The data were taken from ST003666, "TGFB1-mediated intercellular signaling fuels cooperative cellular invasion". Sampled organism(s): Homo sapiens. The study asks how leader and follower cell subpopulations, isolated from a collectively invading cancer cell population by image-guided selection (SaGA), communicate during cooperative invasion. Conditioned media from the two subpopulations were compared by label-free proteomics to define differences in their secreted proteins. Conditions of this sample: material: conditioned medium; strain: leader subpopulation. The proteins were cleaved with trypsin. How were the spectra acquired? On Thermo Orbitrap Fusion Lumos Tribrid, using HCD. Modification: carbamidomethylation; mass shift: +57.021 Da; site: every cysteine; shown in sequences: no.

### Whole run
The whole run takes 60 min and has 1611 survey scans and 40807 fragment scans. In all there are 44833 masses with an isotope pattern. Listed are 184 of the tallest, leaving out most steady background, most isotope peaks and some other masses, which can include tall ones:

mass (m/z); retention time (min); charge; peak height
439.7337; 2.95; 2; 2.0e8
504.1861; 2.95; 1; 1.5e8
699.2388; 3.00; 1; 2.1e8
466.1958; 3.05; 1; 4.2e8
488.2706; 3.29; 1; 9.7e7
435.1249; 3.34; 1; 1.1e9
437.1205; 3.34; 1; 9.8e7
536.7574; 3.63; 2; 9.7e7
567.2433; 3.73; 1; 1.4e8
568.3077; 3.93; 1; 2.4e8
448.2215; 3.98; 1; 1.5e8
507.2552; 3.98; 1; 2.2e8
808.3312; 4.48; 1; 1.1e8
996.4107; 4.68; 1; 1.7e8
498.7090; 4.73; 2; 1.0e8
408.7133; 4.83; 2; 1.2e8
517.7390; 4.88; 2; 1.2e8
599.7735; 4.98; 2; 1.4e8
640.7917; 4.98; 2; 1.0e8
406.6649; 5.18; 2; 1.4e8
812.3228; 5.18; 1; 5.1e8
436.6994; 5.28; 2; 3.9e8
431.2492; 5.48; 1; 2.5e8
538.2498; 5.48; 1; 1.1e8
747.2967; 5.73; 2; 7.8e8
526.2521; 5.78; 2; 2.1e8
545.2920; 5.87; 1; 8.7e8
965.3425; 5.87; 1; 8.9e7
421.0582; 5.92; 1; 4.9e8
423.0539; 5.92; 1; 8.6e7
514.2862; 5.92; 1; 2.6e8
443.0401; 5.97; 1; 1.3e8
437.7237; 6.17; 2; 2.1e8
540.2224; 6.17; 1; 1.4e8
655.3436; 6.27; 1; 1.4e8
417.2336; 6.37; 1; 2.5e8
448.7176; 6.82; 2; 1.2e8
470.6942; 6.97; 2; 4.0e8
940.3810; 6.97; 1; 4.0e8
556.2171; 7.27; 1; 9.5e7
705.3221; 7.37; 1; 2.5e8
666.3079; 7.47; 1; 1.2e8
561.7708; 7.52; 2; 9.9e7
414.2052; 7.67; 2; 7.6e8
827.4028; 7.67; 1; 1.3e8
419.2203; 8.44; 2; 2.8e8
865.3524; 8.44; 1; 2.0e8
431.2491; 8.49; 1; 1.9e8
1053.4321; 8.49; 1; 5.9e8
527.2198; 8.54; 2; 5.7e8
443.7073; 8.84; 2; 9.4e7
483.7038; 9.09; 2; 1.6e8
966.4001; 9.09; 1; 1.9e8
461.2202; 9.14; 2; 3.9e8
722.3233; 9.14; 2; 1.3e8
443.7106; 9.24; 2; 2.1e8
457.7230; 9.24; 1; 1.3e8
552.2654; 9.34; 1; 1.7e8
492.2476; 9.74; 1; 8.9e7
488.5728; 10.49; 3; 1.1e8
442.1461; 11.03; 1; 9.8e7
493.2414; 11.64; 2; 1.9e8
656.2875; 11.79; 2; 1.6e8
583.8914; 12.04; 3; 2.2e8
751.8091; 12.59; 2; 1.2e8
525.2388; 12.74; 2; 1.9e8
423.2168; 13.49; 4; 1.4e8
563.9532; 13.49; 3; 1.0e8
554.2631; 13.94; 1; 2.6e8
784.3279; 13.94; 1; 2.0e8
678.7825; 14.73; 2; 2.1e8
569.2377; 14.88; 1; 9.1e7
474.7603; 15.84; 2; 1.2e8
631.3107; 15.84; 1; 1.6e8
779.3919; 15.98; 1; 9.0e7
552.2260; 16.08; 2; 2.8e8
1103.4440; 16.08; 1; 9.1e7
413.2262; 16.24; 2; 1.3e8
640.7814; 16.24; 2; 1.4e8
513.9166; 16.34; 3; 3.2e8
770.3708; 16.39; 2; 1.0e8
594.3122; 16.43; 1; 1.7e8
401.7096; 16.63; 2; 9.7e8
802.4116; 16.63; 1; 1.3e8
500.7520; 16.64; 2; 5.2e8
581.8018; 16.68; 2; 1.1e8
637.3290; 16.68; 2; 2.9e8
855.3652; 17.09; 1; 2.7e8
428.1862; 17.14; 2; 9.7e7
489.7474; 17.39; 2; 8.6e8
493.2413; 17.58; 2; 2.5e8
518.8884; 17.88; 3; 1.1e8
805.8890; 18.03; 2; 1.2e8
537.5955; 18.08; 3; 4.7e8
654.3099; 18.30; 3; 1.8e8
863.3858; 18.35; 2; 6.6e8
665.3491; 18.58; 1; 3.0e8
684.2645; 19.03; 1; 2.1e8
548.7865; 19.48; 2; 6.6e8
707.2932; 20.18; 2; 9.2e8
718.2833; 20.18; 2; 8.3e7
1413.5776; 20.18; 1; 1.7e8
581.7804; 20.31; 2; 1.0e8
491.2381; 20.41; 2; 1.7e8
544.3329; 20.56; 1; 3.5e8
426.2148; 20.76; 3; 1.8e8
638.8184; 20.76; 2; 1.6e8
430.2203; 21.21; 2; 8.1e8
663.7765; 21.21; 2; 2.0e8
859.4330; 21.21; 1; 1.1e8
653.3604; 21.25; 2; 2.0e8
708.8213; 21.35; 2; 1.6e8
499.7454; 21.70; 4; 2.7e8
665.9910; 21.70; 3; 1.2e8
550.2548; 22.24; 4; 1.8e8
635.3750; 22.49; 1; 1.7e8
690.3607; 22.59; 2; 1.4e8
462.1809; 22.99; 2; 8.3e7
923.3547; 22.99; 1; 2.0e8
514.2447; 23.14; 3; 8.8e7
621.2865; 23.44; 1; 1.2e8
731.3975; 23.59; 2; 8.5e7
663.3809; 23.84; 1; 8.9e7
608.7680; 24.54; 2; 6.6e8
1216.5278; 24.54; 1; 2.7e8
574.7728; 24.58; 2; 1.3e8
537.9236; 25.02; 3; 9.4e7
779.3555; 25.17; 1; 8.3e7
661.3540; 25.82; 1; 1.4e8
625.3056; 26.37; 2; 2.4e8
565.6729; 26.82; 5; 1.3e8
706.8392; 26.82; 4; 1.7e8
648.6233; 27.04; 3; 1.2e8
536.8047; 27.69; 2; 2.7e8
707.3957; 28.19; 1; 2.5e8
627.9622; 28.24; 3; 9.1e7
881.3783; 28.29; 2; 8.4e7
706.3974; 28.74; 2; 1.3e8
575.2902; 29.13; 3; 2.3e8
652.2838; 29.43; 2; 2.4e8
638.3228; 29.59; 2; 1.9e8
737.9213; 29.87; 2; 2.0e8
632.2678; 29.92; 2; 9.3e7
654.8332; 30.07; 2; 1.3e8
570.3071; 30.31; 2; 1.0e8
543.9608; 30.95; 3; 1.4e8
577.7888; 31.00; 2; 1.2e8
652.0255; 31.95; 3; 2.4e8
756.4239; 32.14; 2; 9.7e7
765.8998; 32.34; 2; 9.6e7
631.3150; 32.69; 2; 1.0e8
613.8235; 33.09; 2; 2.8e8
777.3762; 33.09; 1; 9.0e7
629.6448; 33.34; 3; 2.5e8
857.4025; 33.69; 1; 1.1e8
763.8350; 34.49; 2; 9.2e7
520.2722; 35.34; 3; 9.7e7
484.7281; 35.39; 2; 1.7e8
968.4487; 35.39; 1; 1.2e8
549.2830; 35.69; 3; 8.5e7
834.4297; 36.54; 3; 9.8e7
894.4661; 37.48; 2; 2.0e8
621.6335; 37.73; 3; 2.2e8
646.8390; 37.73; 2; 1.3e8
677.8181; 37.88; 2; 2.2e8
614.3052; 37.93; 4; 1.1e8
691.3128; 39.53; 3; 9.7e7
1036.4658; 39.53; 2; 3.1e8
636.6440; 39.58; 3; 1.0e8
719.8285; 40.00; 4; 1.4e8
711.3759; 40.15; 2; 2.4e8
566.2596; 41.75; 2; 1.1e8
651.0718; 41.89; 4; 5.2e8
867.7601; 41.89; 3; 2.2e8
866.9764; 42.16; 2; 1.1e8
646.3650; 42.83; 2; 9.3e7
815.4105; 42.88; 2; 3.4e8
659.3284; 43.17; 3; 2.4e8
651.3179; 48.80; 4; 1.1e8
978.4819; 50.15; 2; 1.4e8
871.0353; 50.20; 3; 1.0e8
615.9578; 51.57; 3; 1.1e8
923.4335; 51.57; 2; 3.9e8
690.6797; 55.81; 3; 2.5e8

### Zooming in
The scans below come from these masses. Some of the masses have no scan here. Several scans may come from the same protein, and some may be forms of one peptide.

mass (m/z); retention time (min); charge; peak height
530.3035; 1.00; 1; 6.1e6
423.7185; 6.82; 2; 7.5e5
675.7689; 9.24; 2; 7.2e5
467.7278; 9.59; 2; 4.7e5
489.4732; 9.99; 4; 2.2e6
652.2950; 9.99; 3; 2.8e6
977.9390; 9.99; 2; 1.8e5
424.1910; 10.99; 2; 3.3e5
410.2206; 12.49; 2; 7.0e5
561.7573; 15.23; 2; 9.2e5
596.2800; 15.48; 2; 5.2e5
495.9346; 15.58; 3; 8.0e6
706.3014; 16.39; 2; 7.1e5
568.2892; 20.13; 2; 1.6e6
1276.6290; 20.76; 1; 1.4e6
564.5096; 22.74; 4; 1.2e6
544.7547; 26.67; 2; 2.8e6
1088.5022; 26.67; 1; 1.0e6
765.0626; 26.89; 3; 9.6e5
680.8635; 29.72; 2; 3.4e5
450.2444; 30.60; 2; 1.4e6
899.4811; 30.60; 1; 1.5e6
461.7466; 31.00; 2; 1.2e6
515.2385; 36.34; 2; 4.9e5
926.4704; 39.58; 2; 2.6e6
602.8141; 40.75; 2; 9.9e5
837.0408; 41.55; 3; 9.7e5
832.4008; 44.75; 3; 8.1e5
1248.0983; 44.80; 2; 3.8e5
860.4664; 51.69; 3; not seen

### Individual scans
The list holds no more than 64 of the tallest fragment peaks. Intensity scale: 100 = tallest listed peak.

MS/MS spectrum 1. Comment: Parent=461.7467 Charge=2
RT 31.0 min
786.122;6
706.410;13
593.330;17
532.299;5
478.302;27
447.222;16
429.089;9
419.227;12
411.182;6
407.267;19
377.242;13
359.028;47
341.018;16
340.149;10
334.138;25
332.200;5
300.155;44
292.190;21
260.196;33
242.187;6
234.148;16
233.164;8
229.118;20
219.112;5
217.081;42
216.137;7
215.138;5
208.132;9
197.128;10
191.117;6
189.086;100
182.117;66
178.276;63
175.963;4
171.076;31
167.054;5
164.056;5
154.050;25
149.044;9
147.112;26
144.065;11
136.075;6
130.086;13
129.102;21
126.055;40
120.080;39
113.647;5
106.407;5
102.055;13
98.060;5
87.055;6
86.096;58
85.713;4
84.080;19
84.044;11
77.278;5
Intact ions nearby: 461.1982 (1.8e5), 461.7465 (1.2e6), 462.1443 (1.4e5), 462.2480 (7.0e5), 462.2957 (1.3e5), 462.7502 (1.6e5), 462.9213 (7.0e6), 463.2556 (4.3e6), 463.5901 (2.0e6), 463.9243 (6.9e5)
Marked peaks:
a2: 189.086
L/I immonium: 86.096
internal LDA: 300.155
b2: 217.081
F immonium: 120.080
y2: 260.196
y4: 478.302
y1: 147.112
internal DAF: 334.138
y1-18: 129.102
y3: 407.267
K-17 immonium: 84.080
y5: 593.330
internal LDAF: 447.222
y1-17: 130.086
y6: 706.410
E immonium: 102.055
E-18 immonium: 84.044
y2-18: 242.187
Call: SELDAFLK 0.99

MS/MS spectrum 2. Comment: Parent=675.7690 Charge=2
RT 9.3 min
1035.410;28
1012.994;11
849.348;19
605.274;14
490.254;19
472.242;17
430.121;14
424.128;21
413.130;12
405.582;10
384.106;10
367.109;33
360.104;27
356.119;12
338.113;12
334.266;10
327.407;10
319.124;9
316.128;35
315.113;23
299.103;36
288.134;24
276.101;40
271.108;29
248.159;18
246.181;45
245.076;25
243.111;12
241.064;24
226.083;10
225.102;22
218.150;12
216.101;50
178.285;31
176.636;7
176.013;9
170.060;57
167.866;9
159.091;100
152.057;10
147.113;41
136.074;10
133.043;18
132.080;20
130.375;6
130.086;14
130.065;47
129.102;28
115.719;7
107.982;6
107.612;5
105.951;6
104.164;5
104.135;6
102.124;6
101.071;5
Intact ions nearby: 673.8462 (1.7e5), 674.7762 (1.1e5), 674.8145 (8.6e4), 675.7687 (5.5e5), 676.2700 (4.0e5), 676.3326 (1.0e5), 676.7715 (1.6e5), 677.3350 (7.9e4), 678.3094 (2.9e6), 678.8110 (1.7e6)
Marked peaks:
W immonium: 159.091
y2: 246.181
y1: 147.113
b2: 316.128
y1-18: 129.102
y9: 1035.410
internal DED: 360.104
a2: 288.134
y4: 490.254
y7: 849.348
y4-18: 472.242
y1-17: 130.086
y5: 605.274
Call: WEGEDEDEDVK 0.99

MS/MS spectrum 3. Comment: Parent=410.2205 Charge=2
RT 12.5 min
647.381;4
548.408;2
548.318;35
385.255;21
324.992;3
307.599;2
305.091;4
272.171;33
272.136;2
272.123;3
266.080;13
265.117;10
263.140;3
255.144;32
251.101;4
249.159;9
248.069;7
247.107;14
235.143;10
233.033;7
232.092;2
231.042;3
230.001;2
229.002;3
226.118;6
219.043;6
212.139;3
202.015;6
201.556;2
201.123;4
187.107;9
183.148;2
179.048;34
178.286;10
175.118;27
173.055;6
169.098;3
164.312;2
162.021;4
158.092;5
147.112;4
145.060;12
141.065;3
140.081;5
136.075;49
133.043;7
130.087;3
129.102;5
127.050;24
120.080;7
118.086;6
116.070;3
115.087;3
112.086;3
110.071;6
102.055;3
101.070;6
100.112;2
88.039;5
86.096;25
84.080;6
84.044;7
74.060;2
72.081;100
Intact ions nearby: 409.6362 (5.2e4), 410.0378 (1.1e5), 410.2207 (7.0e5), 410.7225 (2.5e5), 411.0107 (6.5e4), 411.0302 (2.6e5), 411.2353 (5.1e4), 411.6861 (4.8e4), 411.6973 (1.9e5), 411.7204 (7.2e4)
Marked peaks:
V immonium: 72.081
Y immonium: 136.075
y4: 548.318
y2: 272.171
y2-17: 255.144
y1: 175.118
L/I immonium: 86.096
y3: 385.255
a2: 145.060
internal VY-28: 235.143
b2: 173.055
D immonium: 88.039
y1-17: 158.092
y5: 647.381
R-17 immonium: 112.086
internal VY: 263.140
b3: 272.123
Call: GDVYIPR 0.95

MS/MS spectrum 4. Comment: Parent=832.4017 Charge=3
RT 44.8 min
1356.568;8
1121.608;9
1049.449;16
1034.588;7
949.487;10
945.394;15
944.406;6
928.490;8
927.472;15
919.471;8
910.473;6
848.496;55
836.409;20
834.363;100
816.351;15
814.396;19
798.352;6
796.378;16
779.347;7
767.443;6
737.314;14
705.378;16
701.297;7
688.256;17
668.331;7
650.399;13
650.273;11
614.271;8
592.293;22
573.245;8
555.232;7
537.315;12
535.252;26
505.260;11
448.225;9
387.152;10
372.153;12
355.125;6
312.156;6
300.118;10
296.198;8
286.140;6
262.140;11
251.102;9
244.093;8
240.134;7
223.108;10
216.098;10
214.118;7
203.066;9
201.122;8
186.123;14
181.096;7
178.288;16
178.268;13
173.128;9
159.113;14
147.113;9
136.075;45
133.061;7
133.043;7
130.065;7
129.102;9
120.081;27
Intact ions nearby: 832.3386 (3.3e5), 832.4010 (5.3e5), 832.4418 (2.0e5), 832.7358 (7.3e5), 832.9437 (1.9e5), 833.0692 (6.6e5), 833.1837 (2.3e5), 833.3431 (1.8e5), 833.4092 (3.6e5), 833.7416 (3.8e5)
Marked peaks:
y7: 834.363
Y immonium: 136.075
y4: 535.252
b7: 814.396
internal PSDSWD: 688.256
b7-18: 796.378
y9: 1049.449
b8: 927.472
y7-18: 816.351
y8-17: 945.394
y6: 737.314
internal NEQ: 372.153
y2: 262.140
y5: 650.273
internal SY-28: 223.108
internal PSD: 300.118
y3-17^2+: 216.098
internal PSDS: 387.152
internal SD: 203.066
y3: 448.225
a2: 173.128
b10-18: 1121.608
y1: 147.113
internal SY: 251.102
y1-18: 129.102
y12: 1356.568
b2: 201.122
b3-18: 296.198
internal EN: 244.093
b6-18: 668.331
y8-18: 944.406
Call: ISIENEQLVIGSYSQPSDSWDK 0.99

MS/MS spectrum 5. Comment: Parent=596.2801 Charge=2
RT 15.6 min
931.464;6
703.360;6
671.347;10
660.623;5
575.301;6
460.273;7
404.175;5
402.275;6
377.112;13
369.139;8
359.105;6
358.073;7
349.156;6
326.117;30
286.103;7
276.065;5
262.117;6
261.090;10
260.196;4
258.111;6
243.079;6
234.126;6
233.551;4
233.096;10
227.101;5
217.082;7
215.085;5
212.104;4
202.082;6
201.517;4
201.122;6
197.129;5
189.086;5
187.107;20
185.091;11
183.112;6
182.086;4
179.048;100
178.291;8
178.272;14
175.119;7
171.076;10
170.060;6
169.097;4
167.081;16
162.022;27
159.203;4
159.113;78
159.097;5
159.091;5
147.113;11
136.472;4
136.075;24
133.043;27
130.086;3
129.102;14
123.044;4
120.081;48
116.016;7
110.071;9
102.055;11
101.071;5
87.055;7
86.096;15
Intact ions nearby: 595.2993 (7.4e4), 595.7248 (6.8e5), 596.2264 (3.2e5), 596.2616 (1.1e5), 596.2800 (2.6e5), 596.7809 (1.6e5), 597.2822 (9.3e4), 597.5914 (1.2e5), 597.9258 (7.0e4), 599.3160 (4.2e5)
Marked peaks:
L/I immonium: 86.096
y1-18: 129.102
a1: 102.055
y1: 147.113
a2: 233.096
b2: 261.090
y4: 460.273
y6: 703.360
y5: 575.301
b2-18: 243.079
y8: 931.464
Q immonium: 101.071
y2: 260.196
y1-17: 130.086
Call: EMEVQDAELK 0.90

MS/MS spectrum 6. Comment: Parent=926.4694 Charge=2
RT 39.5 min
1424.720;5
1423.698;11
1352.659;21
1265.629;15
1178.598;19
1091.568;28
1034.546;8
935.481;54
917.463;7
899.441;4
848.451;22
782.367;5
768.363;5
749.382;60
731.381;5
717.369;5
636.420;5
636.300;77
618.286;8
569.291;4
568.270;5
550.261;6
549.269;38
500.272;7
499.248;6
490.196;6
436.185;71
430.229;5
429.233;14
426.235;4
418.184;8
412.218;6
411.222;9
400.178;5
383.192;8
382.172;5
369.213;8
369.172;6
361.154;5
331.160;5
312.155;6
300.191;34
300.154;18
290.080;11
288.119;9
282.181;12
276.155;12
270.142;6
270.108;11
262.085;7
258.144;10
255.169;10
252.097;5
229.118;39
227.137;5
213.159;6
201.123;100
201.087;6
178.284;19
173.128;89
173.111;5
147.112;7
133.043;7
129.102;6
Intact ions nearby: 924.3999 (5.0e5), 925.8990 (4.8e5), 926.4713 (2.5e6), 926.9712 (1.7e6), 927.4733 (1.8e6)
Marked peaks:
b2: 201.123
a2: 173.128
y5: 636.300
y3: 436.185
y6: 749.382
y8: 935.481
internal VE: 229.118
y4: 549.269
b3: 300.191
y10: 1091.568
y7: 848.451
y13: 1352.659
y11: 1178.598
internal VEA: 300.154
y12: 1265.629
b4: 429.233
b3-18: 282.181
y2: 276.155
internal EAS-18: 270.108
y14: 1423.698
internal CE: 290.080
y2-18: 258.144
b4-18: 411.222
internal EAS: 288.119
y9: 1034.546
y5-18: 618.286
C(cam) immonium: 133.043
y1: 147.112
b5: 500.272
internal CE-28: 262.085
b10: 917.463
internal EA: 201.087
internal LV: 213.159
internal SLCE: 490.196
y1-18: 129.102
y6-18: 731.381
internal SLC: 361.154
y15-17^2+: 768.363
internal SSGV: 331.160
b6-18: 569.291
b10-18: 899.441
Call: SLVEASSSGVSVLSLCEK 0.99

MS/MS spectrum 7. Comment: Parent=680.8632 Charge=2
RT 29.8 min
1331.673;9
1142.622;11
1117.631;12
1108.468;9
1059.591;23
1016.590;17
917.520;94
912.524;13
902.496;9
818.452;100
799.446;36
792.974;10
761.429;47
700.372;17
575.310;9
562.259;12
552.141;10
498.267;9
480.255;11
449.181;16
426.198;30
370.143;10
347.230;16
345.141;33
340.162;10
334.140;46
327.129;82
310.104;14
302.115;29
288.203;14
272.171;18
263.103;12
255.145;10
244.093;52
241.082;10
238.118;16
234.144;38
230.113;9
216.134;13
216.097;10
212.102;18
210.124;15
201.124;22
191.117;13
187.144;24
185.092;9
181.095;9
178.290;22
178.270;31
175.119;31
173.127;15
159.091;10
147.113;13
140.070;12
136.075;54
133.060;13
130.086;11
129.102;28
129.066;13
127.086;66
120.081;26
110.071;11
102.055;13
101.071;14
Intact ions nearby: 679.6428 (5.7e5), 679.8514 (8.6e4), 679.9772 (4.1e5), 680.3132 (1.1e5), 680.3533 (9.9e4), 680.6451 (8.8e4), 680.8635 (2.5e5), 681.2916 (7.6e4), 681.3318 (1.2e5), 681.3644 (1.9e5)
Marked peaks:
y8: 818.452
y9: 917.520
b3-18: 327.129
Y immonium: 136.075
b2: 244.093
y7: 761.429
b3: 345.141
y1: 175.119
b4-18: 426.198
y10: 1016.590
Q immonium: 101.071
y11: 1117.631
y4: 480.255
a2: 216.097
Call: DQTVVGPALAAYR 0.99

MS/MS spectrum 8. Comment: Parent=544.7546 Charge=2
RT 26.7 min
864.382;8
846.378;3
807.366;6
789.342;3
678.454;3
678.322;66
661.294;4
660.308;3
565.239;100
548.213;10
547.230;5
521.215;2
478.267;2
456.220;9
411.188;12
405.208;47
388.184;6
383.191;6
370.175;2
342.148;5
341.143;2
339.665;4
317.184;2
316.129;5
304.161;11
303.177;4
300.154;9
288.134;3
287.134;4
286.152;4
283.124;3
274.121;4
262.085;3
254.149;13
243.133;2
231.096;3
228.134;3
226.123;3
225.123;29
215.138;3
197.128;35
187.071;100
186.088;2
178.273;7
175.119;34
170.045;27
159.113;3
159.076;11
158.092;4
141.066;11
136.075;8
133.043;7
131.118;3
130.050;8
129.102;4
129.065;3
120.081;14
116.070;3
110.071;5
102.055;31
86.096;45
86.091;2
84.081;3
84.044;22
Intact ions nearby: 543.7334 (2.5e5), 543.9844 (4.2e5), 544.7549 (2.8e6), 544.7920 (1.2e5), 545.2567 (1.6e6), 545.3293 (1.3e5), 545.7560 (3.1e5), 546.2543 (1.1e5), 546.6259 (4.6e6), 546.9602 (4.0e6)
Marked peaks:
internal GE: 187.071
y4: 565.239
y5: 678.322
y3: 405.208
L/I immonium: 86.096
a2: 197.128
y1: 175.119
E immonium: 102.055
b2: 225.123
a1: 84.044
a3: 254.149
b4: 411.188
internal GE-28: 159.076
y2: 304.161
y4-17: 548.213
internal LGE: 300.154
y7: 864.382
C(cam) immonium: 133.043
a4: 383.191
y6: 807.366
y3-17: 388.184
y4-18: 547.230
y1-17: 158.092
y4-18^2+: 274.121
y5^2+: 339.665
y5-17: 661.294
y2-17: 287.134
y2-18: 286.152
y5-18: 660.308
internal EL-28: 215.138
y7-18: 846.378
internal TE: 231.096
internal CT: 262.085
y4^2+: 283.124
internal EL: 243.133
Call: (-17.03)-QLGELCTER 0.99

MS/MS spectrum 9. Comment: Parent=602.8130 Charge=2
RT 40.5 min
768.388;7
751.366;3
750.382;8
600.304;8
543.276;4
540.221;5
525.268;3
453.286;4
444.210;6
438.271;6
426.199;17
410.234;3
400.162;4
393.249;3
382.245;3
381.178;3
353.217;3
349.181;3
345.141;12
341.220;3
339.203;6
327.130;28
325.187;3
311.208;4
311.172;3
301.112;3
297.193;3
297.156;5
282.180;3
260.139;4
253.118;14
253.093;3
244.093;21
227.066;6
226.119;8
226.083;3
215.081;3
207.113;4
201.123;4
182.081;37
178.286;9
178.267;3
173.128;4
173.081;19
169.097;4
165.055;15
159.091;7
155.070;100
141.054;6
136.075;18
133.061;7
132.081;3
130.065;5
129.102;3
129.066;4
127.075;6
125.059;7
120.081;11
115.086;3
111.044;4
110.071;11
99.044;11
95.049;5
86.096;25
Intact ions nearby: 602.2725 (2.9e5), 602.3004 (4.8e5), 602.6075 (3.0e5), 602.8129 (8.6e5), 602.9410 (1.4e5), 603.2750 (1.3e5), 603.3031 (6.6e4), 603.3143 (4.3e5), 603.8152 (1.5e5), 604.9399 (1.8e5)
Marked peaks:
y1: 182.081
b3-18: 327.130
L/I immonium: 86.096
b2: 244.093
Y immonium: 136.075
b4-18: 426.199
y2: 253.118
b3: 345.141
b6: 600.304
internal GPA: 226.119
b8-18: 750.382
b8: 768.388
internal GPAL: 339.203
b4: 444.210
b2-17: 227.066
b5: 543.276
internal VGPA: 325.187
b5-18: 525.268
b8-17: 751.366
b2-18: 226.083
internal VVGP: 353.217
internal PAL: 282.180
Call: DQTVVGPALAAY 0.99

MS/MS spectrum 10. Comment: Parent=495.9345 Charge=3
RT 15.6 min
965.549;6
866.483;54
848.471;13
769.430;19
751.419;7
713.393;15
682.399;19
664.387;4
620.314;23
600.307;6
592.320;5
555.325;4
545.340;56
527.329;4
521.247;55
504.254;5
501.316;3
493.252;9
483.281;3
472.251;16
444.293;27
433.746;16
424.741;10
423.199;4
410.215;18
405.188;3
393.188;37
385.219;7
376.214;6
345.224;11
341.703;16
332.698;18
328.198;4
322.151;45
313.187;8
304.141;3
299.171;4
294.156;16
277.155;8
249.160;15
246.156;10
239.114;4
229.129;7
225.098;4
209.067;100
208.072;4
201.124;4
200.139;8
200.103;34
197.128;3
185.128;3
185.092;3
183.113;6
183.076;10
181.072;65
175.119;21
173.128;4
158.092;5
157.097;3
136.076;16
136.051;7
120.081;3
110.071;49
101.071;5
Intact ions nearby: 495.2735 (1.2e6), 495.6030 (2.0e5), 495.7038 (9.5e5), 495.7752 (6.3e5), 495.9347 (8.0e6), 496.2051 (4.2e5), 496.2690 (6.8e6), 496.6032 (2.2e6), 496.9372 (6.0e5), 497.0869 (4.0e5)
Marked peaks:
H immonium: 110.071
y1: 175.119
y7: 682.399
y7^2+: 341.703
y2: 246.156
b3: 313.187
y5^2+: 229.129
b12^2+: 592.320
Q immonium: 101.071
y1-17: 158.092
b2: 185.128
Call: ALQPAADHKPGPGAR 0.65 / something else 0.35

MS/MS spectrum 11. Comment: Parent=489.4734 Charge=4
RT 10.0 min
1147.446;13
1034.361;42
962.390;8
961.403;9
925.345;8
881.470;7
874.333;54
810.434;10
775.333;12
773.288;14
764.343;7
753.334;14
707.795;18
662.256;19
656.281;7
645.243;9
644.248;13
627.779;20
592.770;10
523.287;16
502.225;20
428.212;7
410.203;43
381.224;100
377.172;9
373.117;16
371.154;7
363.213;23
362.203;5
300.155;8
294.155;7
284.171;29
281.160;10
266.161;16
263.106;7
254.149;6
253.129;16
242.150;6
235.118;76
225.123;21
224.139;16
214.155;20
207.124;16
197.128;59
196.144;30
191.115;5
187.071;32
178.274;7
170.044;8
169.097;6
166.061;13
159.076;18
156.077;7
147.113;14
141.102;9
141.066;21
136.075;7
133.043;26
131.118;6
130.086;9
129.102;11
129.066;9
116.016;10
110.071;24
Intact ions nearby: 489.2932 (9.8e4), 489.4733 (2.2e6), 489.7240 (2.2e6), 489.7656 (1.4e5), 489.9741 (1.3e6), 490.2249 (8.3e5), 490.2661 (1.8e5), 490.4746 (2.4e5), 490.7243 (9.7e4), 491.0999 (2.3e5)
Marked peaks:
y3: 381.224
b4-18: 410.203
y2: 284.171
C(cam) immonium: 133.043
H immonium: 110.071
y3-18: 363.213
b2-17: 225.123
y10^2+: 627.779
a2: 214.155
internal TERD: 502.225
y11^2+: 707.795
b2-18: 224.139
y2-18: 266.161
internal DPC: 373.117
b5-18: 523.287
y6: 753.334
y1: 147.113
y1-18: 129.102
b3-18: 281.160
b10-18^2+: 592.770
y6^2+: 377.172
y1-17: 130.086
internal LGE: 300.155
y5: 656.281
y12^2+: 764.343
b4: 428.212
b2: 242.150
y3^2+: 191.115
Call: QLGELCTERDPCDPHK 0.99

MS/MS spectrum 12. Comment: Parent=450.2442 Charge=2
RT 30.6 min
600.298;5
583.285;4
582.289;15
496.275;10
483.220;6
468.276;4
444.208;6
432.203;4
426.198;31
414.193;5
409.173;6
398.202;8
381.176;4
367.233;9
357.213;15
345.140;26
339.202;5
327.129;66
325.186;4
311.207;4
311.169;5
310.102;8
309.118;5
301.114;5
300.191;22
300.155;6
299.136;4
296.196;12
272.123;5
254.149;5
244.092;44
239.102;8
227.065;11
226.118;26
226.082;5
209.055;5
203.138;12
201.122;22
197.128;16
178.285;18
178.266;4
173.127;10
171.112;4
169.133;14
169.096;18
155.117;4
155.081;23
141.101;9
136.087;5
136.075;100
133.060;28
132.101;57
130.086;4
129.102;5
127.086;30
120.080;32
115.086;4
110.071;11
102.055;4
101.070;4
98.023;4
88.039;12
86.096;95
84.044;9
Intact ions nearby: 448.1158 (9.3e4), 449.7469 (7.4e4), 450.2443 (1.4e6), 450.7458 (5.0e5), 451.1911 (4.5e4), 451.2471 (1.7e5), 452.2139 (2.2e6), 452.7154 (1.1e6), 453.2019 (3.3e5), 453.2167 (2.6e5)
Against scan 9, the neutral mass is about 305.14 Da lighter. The peaks in common include scan 9's b2, b3, b4 and b6.
Marked peaks:
L/I immonium: 86.096
b3-18: 327.129
y1: 132.101
b2: 244.092
b4-18: 426.198
internal GP-28: 127.086
b3: 345.140
internal GPA: 226.118
internal GP: 155.081
internal TV: 201.122
y3: 300.191
internal PA: 169.096
y4: 357.213
b6-18: 582.289
a1: 88.039
y2: 203.138
b2-17: 227.065
internal TV-28: 173.127
Q-17 immonium: 84.044
internal PA-28: 141.101
b4: 444.208
internal VGP: 254.149
b6: 600.298
y4-18: 339.202
b2-18: 226.082
internal VGPA: 325.186
Q immonium: 101.070
Call: DQTVVGPAL 0.99

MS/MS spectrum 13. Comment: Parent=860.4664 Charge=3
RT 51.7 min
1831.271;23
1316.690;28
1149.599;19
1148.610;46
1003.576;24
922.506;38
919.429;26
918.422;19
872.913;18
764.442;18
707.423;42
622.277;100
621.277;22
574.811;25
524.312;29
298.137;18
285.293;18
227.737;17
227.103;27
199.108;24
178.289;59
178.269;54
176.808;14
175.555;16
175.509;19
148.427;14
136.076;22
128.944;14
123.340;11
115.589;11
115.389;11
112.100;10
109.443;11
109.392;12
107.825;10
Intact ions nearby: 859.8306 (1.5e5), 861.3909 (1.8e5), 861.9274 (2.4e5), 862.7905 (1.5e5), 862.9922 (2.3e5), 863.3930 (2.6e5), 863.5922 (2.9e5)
Marked peaks:
y12: 1148.610
y7: 707.423
y10: 922.506
b5: 524.312
y14: 1316.690
y12^2+: 574.811
b10: 1003.576
Y immonium: 136.076
y8: 764.442
Call: LPELAPTAPLPYPAPEASGPPAVAPR 0.90

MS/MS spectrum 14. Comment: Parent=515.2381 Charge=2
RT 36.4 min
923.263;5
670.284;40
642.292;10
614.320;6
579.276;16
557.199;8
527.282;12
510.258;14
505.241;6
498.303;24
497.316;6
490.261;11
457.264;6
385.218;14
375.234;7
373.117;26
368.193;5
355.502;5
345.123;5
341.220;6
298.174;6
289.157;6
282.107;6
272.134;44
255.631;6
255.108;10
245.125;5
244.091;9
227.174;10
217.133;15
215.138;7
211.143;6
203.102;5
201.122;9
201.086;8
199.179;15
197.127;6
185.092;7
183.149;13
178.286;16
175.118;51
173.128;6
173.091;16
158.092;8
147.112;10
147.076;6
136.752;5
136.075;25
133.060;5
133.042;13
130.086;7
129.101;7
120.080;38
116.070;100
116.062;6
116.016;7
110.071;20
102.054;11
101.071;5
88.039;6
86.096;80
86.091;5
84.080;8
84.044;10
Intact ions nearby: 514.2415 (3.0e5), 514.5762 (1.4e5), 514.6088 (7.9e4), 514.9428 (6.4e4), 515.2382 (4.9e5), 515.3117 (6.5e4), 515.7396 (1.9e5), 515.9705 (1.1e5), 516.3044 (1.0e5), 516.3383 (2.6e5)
Marked peaks:
y1: 116.070
L/I immonium: 86.096
b6: 670.284
F immonium: 120.080
internal PDC: 373.117
b5: 510.258
a2: 183.149
C(cam) immonium: 133.042
a6: 642.292
internal PSPDC: 557.199
b2: 211.143
b3: 298.174
D immonium: 88.039
y2-18: 245.125
Call: LPSPDCPFP 0.95

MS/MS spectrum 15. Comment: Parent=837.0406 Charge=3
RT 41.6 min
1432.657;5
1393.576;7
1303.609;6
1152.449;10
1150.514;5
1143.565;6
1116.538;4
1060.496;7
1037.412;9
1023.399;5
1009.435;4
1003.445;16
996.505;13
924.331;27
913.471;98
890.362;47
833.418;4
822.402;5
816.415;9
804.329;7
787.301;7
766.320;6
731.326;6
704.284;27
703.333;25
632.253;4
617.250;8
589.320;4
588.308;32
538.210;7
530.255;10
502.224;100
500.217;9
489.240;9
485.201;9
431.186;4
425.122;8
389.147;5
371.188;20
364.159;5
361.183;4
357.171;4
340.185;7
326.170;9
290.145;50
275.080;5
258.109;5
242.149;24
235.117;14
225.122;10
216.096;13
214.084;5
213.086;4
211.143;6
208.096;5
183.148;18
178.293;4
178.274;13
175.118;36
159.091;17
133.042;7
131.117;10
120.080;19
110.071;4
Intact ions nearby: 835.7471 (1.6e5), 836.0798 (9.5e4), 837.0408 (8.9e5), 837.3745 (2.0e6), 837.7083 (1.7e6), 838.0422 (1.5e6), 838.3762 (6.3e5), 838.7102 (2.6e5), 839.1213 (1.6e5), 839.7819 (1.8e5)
Marked peaks:
y4: 502.224
y2: 290.145
y7: 890.362
y1: 175.118
y6: 704.284
b2: 242.149
b3: 371.188
W immonium: 159.091
y8: 1003.445
internal PH: 235.117
b2-17: 225.122
internal EVP: 326.170
y4-17: 485.201
y5: 617.250
C(cam) immonium: 133.042
b12: 1393.576
internal PHE: 364.159
internal CDL: 389.147
internal QE: 258.109
b7: 833.418
internal DP: 213.086
H immonium: 110.071
y9: 1116.538
Call: LQEVPHEGPMCDLLWSDPDDR 0.99
Probable second peptide in the scan: TNTNVNCPIECFM(+15.99)PLDVQADR/3 at m/z 837.37, with b2 216.096, y3 361.183, b4 431.186, y4 489.240, b5 530.255, y5 588.308, y6 703.333, b7 804.329, y7 816.415, y8 913.471

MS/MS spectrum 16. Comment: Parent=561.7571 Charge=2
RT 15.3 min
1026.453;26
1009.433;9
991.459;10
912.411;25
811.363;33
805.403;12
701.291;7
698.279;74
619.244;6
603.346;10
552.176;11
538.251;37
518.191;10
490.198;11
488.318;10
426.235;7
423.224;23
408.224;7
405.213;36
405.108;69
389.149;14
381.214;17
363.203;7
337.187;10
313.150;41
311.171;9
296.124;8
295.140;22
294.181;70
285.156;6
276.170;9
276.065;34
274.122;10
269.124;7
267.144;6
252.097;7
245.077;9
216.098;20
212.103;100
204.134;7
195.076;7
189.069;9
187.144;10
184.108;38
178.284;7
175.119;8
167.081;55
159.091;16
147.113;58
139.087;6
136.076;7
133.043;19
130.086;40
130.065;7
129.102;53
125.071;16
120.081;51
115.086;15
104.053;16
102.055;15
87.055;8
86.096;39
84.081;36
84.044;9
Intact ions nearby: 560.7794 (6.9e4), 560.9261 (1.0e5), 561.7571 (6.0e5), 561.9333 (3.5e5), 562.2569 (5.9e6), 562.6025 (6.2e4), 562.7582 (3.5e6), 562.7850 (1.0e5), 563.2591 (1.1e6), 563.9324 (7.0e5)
Marked peaks:
L/I immonium: 86.096
M immonium: 104.053
E immonium: 102.055
y7: 805.403
y9: 991.459
y4: 488.318
y5: 603.346
E-18 immonium: 84.044
b2: 189.069
y1: 175.119
Call: MGESDDSILR 0.90

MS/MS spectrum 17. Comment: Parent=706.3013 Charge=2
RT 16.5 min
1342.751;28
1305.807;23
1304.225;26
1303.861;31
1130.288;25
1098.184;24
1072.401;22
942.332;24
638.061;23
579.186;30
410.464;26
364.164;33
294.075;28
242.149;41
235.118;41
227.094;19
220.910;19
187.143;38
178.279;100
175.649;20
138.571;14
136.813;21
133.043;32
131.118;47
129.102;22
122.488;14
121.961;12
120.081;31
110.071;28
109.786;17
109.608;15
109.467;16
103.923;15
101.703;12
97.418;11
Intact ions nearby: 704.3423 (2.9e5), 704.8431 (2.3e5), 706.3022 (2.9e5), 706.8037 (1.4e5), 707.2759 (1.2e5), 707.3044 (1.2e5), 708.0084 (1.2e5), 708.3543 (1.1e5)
Marked peaks:
b2: 242.149
C(cam) immonium: 133.043
y5: 579.186
y2: 294.075
H immonium: 110.071
y8: 942.332
Call: LQEVPHEGPMCD 0.55 / something else 0.45

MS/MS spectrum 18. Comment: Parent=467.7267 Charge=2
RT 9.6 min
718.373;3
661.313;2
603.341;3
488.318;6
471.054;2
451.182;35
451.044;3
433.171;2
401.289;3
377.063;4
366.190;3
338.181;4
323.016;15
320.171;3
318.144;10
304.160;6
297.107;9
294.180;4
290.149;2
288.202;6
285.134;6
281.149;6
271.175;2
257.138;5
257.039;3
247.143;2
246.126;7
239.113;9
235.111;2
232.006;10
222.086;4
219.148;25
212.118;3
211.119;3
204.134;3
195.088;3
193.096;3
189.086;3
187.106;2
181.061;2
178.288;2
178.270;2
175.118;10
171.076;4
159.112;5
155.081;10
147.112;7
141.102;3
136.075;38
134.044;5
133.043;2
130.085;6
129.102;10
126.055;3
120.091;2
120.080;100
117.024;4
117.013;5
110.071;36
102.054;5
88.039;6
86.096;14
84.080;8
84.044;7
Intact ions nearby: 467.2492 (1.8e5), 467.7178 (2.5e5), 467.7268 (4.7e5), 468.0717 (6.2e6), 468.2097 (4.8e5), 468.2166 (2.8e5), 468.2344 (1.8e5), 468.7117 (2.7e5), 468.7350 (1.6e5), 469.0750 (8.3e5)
Compared with scan 16, this peptide measures about 188.06 Da lighter. Recurring here: scan 16's y1, y4 and y5.
Marked peaks:
L/I immonium: 86.096
y1: 175.118
E-18 immonium: 84.044
y4: 488.318
y2: 288.202
D immonium: 88.039
a1: 102.054
y3: 401.289
y5: 603.341
y6: 718.373
a2: 189.086
y2-17: 271.175
Call: ESDDSILR 0.90

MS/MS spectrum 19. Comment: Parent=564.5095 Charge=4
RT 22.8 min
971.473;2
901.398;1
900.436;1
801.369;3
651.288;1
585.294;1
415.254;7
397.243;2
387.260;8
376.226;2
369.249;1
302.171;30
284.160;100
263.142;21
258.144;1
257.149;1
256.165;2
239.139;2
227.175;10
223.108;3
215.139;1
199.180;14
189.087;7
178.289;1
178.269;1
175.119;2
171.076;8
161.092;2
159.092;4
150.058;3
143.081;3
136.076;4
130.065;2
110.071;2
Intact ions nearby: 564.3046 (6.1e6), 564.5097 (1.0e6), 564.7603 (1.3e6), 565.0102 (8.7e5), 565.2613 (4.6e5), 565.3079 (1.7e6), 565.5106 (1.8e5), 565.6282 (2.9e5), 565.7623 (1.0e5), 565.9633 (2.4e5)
Marked peaks:
b3-18: 284.160
b3: 302.171
a4: 387.260
internal ST-18: 171.076
b4: 415.254
internal ST: 189.087
Y immonium: 136.076
y5^2+: 239.139
internal ST-28: 161.092
b4-18: 397.243
internal TI: 215.139
Call: ISTIMESCPSTSSFYSSATAK 0.60 / something else 0.40

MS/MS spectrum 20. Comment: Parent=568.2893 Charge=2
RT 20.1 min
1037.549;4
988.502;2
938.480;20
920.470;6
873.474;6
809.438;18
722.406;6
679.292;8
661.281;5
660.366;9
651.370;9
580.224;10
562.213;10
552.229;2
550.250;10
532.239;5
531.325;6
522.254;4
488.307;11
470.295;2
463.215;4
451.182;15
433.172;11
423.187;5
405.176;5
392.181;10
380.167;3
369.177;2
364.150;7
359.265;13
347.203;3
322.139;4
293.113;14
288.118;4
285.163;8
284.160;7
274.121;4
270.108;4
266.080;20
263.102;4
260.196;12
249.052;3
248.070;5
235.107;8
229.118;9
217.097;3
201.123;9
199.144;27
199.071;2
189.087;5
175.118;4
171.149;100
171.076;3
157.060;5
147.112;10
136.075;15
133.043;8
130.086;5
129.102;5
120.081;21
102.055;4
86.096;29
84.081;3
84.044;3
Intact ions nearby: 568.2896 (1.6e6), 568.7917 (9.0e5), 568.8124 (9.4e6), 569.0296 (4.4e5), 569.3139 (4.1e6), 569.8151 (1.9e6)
Marked peaks:
L/I immonium: 86.096
F immonium: 120.081
y6: 660.366
a2: 235.107
y9: 873.474
y5: 531.325
E immonium: 102.055
b2: 263.102
y1: 175.118
E-18 immonium: 84.044
y3: 347.203
y10: 988.502
Call: FDGGVEAIATR 0.99

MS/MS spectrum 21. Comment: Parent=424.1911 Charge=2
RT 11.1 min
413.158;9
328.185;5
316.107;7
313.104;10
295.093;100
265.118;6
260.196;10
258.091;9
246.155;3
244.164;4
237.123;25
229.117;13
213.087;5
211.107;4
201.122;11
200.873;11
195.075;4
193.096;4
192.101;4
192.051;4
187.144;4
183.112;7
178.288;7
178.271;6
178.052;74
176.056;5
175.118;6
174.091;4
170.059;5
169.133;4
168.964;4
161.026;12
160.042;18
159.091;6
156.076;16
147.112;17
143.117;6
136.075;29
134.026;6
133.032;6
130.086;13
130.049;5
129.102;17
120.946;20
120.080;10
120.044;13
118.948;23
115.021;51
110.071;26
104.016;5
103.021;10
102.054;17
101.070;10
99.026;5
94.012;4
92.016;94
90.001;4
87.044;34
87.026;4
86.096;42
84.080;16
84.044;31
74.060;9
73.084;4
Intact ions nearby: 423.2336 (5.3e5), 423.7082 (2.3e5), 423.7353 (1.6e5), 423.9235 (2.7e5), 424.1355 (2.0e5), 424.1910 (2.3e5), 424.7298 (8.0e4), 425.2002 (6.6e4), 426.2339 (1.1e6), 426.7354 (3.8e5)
Marked peaks: none made
Call: not identified

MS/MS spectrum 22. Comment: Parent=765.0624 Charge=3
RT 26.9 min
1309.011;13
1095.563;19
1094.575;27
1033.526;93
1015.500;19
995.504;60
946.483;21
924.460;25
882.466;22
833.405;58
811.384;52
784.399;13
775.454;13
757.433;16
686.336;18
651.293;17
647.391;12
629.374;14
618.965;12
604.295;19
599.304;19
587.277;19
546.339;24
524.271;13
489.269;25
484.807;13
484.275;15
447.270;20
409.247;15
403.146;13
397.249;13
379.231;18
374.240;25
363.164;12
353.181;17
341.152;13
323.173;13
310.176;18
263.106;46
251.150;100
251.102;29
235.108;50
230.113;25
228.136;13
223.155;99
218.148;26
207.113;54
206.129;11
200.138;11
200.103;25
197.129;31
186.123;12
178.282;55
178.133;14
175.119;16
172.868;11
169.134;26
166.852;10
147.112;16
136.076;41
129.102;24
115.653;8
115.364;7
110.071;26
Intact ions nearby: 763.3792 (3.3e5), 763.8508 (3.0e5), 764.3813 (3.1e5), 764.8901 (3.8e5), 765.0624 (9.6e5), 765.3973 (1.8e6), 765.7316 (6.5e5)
Marked peaks:
b2: 251.150
a2: 223.155
b10: 1033.526
y8: 833.405
H immonium: 110.071
y2: 218.148
y4: 374.240
y5: 489.269
y1-18: 129.102
b5: 546.339
y9: 946.483
b4: 447.270
y6: 604.295
y6-17: 587.277
y10-18: 1015.500
y1: 147.112
b7-18: 757.433
b6-18: 629.374
b7: 775.454
internal GVA: 228.136
b6: 647.391
y2-18: 200.138
Call: HIPVVTQGSNVQSLTQDDGVAK 0.99

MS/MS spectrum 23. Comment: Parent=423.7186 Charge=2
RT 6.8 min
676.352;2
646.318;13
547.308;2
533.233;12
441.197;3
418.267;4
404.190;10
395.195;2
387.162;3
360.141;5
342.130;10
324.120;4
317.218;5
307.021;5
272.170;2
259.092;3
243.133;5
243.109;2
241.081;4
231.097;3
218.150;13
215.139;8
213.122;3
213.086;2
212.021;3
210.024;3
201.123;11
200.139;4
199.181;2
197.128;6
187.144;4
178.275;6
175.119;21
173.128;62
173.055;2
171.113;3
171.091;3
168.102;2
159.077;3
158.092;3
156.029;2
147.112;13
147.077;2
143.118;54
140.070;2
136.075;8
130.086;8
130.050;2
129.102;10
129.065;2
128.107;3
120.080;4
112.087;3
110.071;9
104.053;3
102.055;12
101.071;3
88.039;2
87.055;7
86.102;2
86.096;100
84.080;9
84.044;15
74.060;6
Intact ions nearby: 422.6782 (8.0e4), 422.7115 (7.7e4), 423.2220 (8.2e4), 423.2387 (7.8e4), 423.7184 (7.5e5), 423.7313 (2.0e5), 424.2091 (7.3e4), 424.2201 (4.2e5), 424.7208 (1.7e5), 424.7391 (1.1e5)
Marked peaks:
L/I immonium: 86.096
a2: 173.128
y1: 175.119
E-18 immonium: 84.044
y5: 646.318
E immonium: 102.055
y4: 533.233
b2: 201.123
y3: 404.190
internal LE-28: 215.139
N immonium: 87.055
internal LE: 243.133
y1-17: 158.092
R-17 immonium: 112.087
y3-17: 387.162
D immonium: 88.039
Call: SLLENDR 0.90

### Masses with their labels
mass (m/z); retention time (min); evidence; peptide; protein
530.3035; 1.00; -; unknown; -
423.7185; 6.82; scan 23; SLLENDR; CLU
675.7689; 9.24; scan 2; WEGEDEDEDVK; EIF3J
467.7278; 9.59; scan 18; ESDDSILR; RPS21
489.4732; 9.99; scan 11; QLGELCTERDPCDPHK; CCN2
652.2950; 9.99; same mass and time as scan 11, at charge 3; QLGELCTERDPCDPHK; CCN2
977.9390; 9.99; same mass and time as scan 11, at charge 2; QLGELCTERDPCDPHK; CCN2
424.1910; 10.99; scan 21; unknown; -
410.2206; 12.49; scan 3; GDVYIPR; SRSF2 (or a close relative)
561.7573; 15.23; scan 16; MGESDDSILR; RPS21
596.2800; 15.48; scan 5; EMEVQDAELK; PA2G4
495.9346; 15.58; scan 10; ALQPAADHKPGPGAR (uncertain); MAN1A1, if the peptide is right
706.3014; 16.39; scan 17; LQEVPHEGPMCD (uncertain); PPP2CA (or a close relative), if the peptide is right
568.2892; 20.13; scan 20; FDGGVEAIATR; MAN1A1
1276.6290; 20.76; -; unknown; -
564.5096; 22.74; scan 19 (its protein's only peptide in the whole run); ISTIMESCPSTSSFYSSATAK (uncertain); HUWE1, if the peptide is right (rests on one peptide)
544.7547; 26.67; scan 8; (-17.03)-QLGELCTER; CCN2
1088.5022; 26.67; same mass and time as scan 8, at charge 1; (-17.03)-QLGELCTER; CCN2
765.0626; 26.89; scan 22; HIPVVTQGSNVQSLTQDDGVAK; C3 of Bos taurus, a contaminant
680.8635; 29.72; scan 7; DQTVVGPALAAYR; CCN2
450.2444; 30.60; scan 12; DQTVVGPAL; CCN2
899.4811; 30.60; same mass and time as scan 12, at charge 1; DQTVVGPAL; CCN2
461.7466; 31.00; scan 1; SELDAFLK; PSME1
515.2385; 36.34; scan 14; LPSPDCPFP; CCN2
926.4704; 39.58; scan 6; SLVEASSSGVSVLSLCEK; PA2G4
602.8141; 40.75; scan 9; DQTVVGPALAAY; CCN2
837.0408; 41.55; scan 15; LQEVPHEGPMCDLLWSDPDDR; PPP2CA (or a close relative)
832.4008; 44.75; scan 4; ISIENEQLVIGSYSQPSDSWDK; TWF1
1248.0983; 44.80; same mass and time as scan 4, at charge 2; ISIENEQLVIGSYSQPSDSWDK; TWF1
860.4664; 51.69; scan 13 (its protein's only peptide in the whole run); LPELAPTAPLPYPAPEASGPPAVAPR; VPS37B (rests on one peptide)

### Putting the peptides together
- Scans 5 and 6: 2 peptides of Proliferation-associated protein 2G4 (PA2G4, Q9UQ80). These scans cover residues 34-51 and 346-355 of its 394 residues.
- Scans 7, 8, 9, 11, 12 and 14: 6 peptides of CCN family member 2 (CCN2, P29279). These scans cover residues 63-78, 143-151 and 171-183 of its 349 residues.
- Scans 16 and 18: 2 peptides of Small ribosomal subunit protein eS21 (RPS21, P63220). These scans cover residues 62-71 of its 83 residues.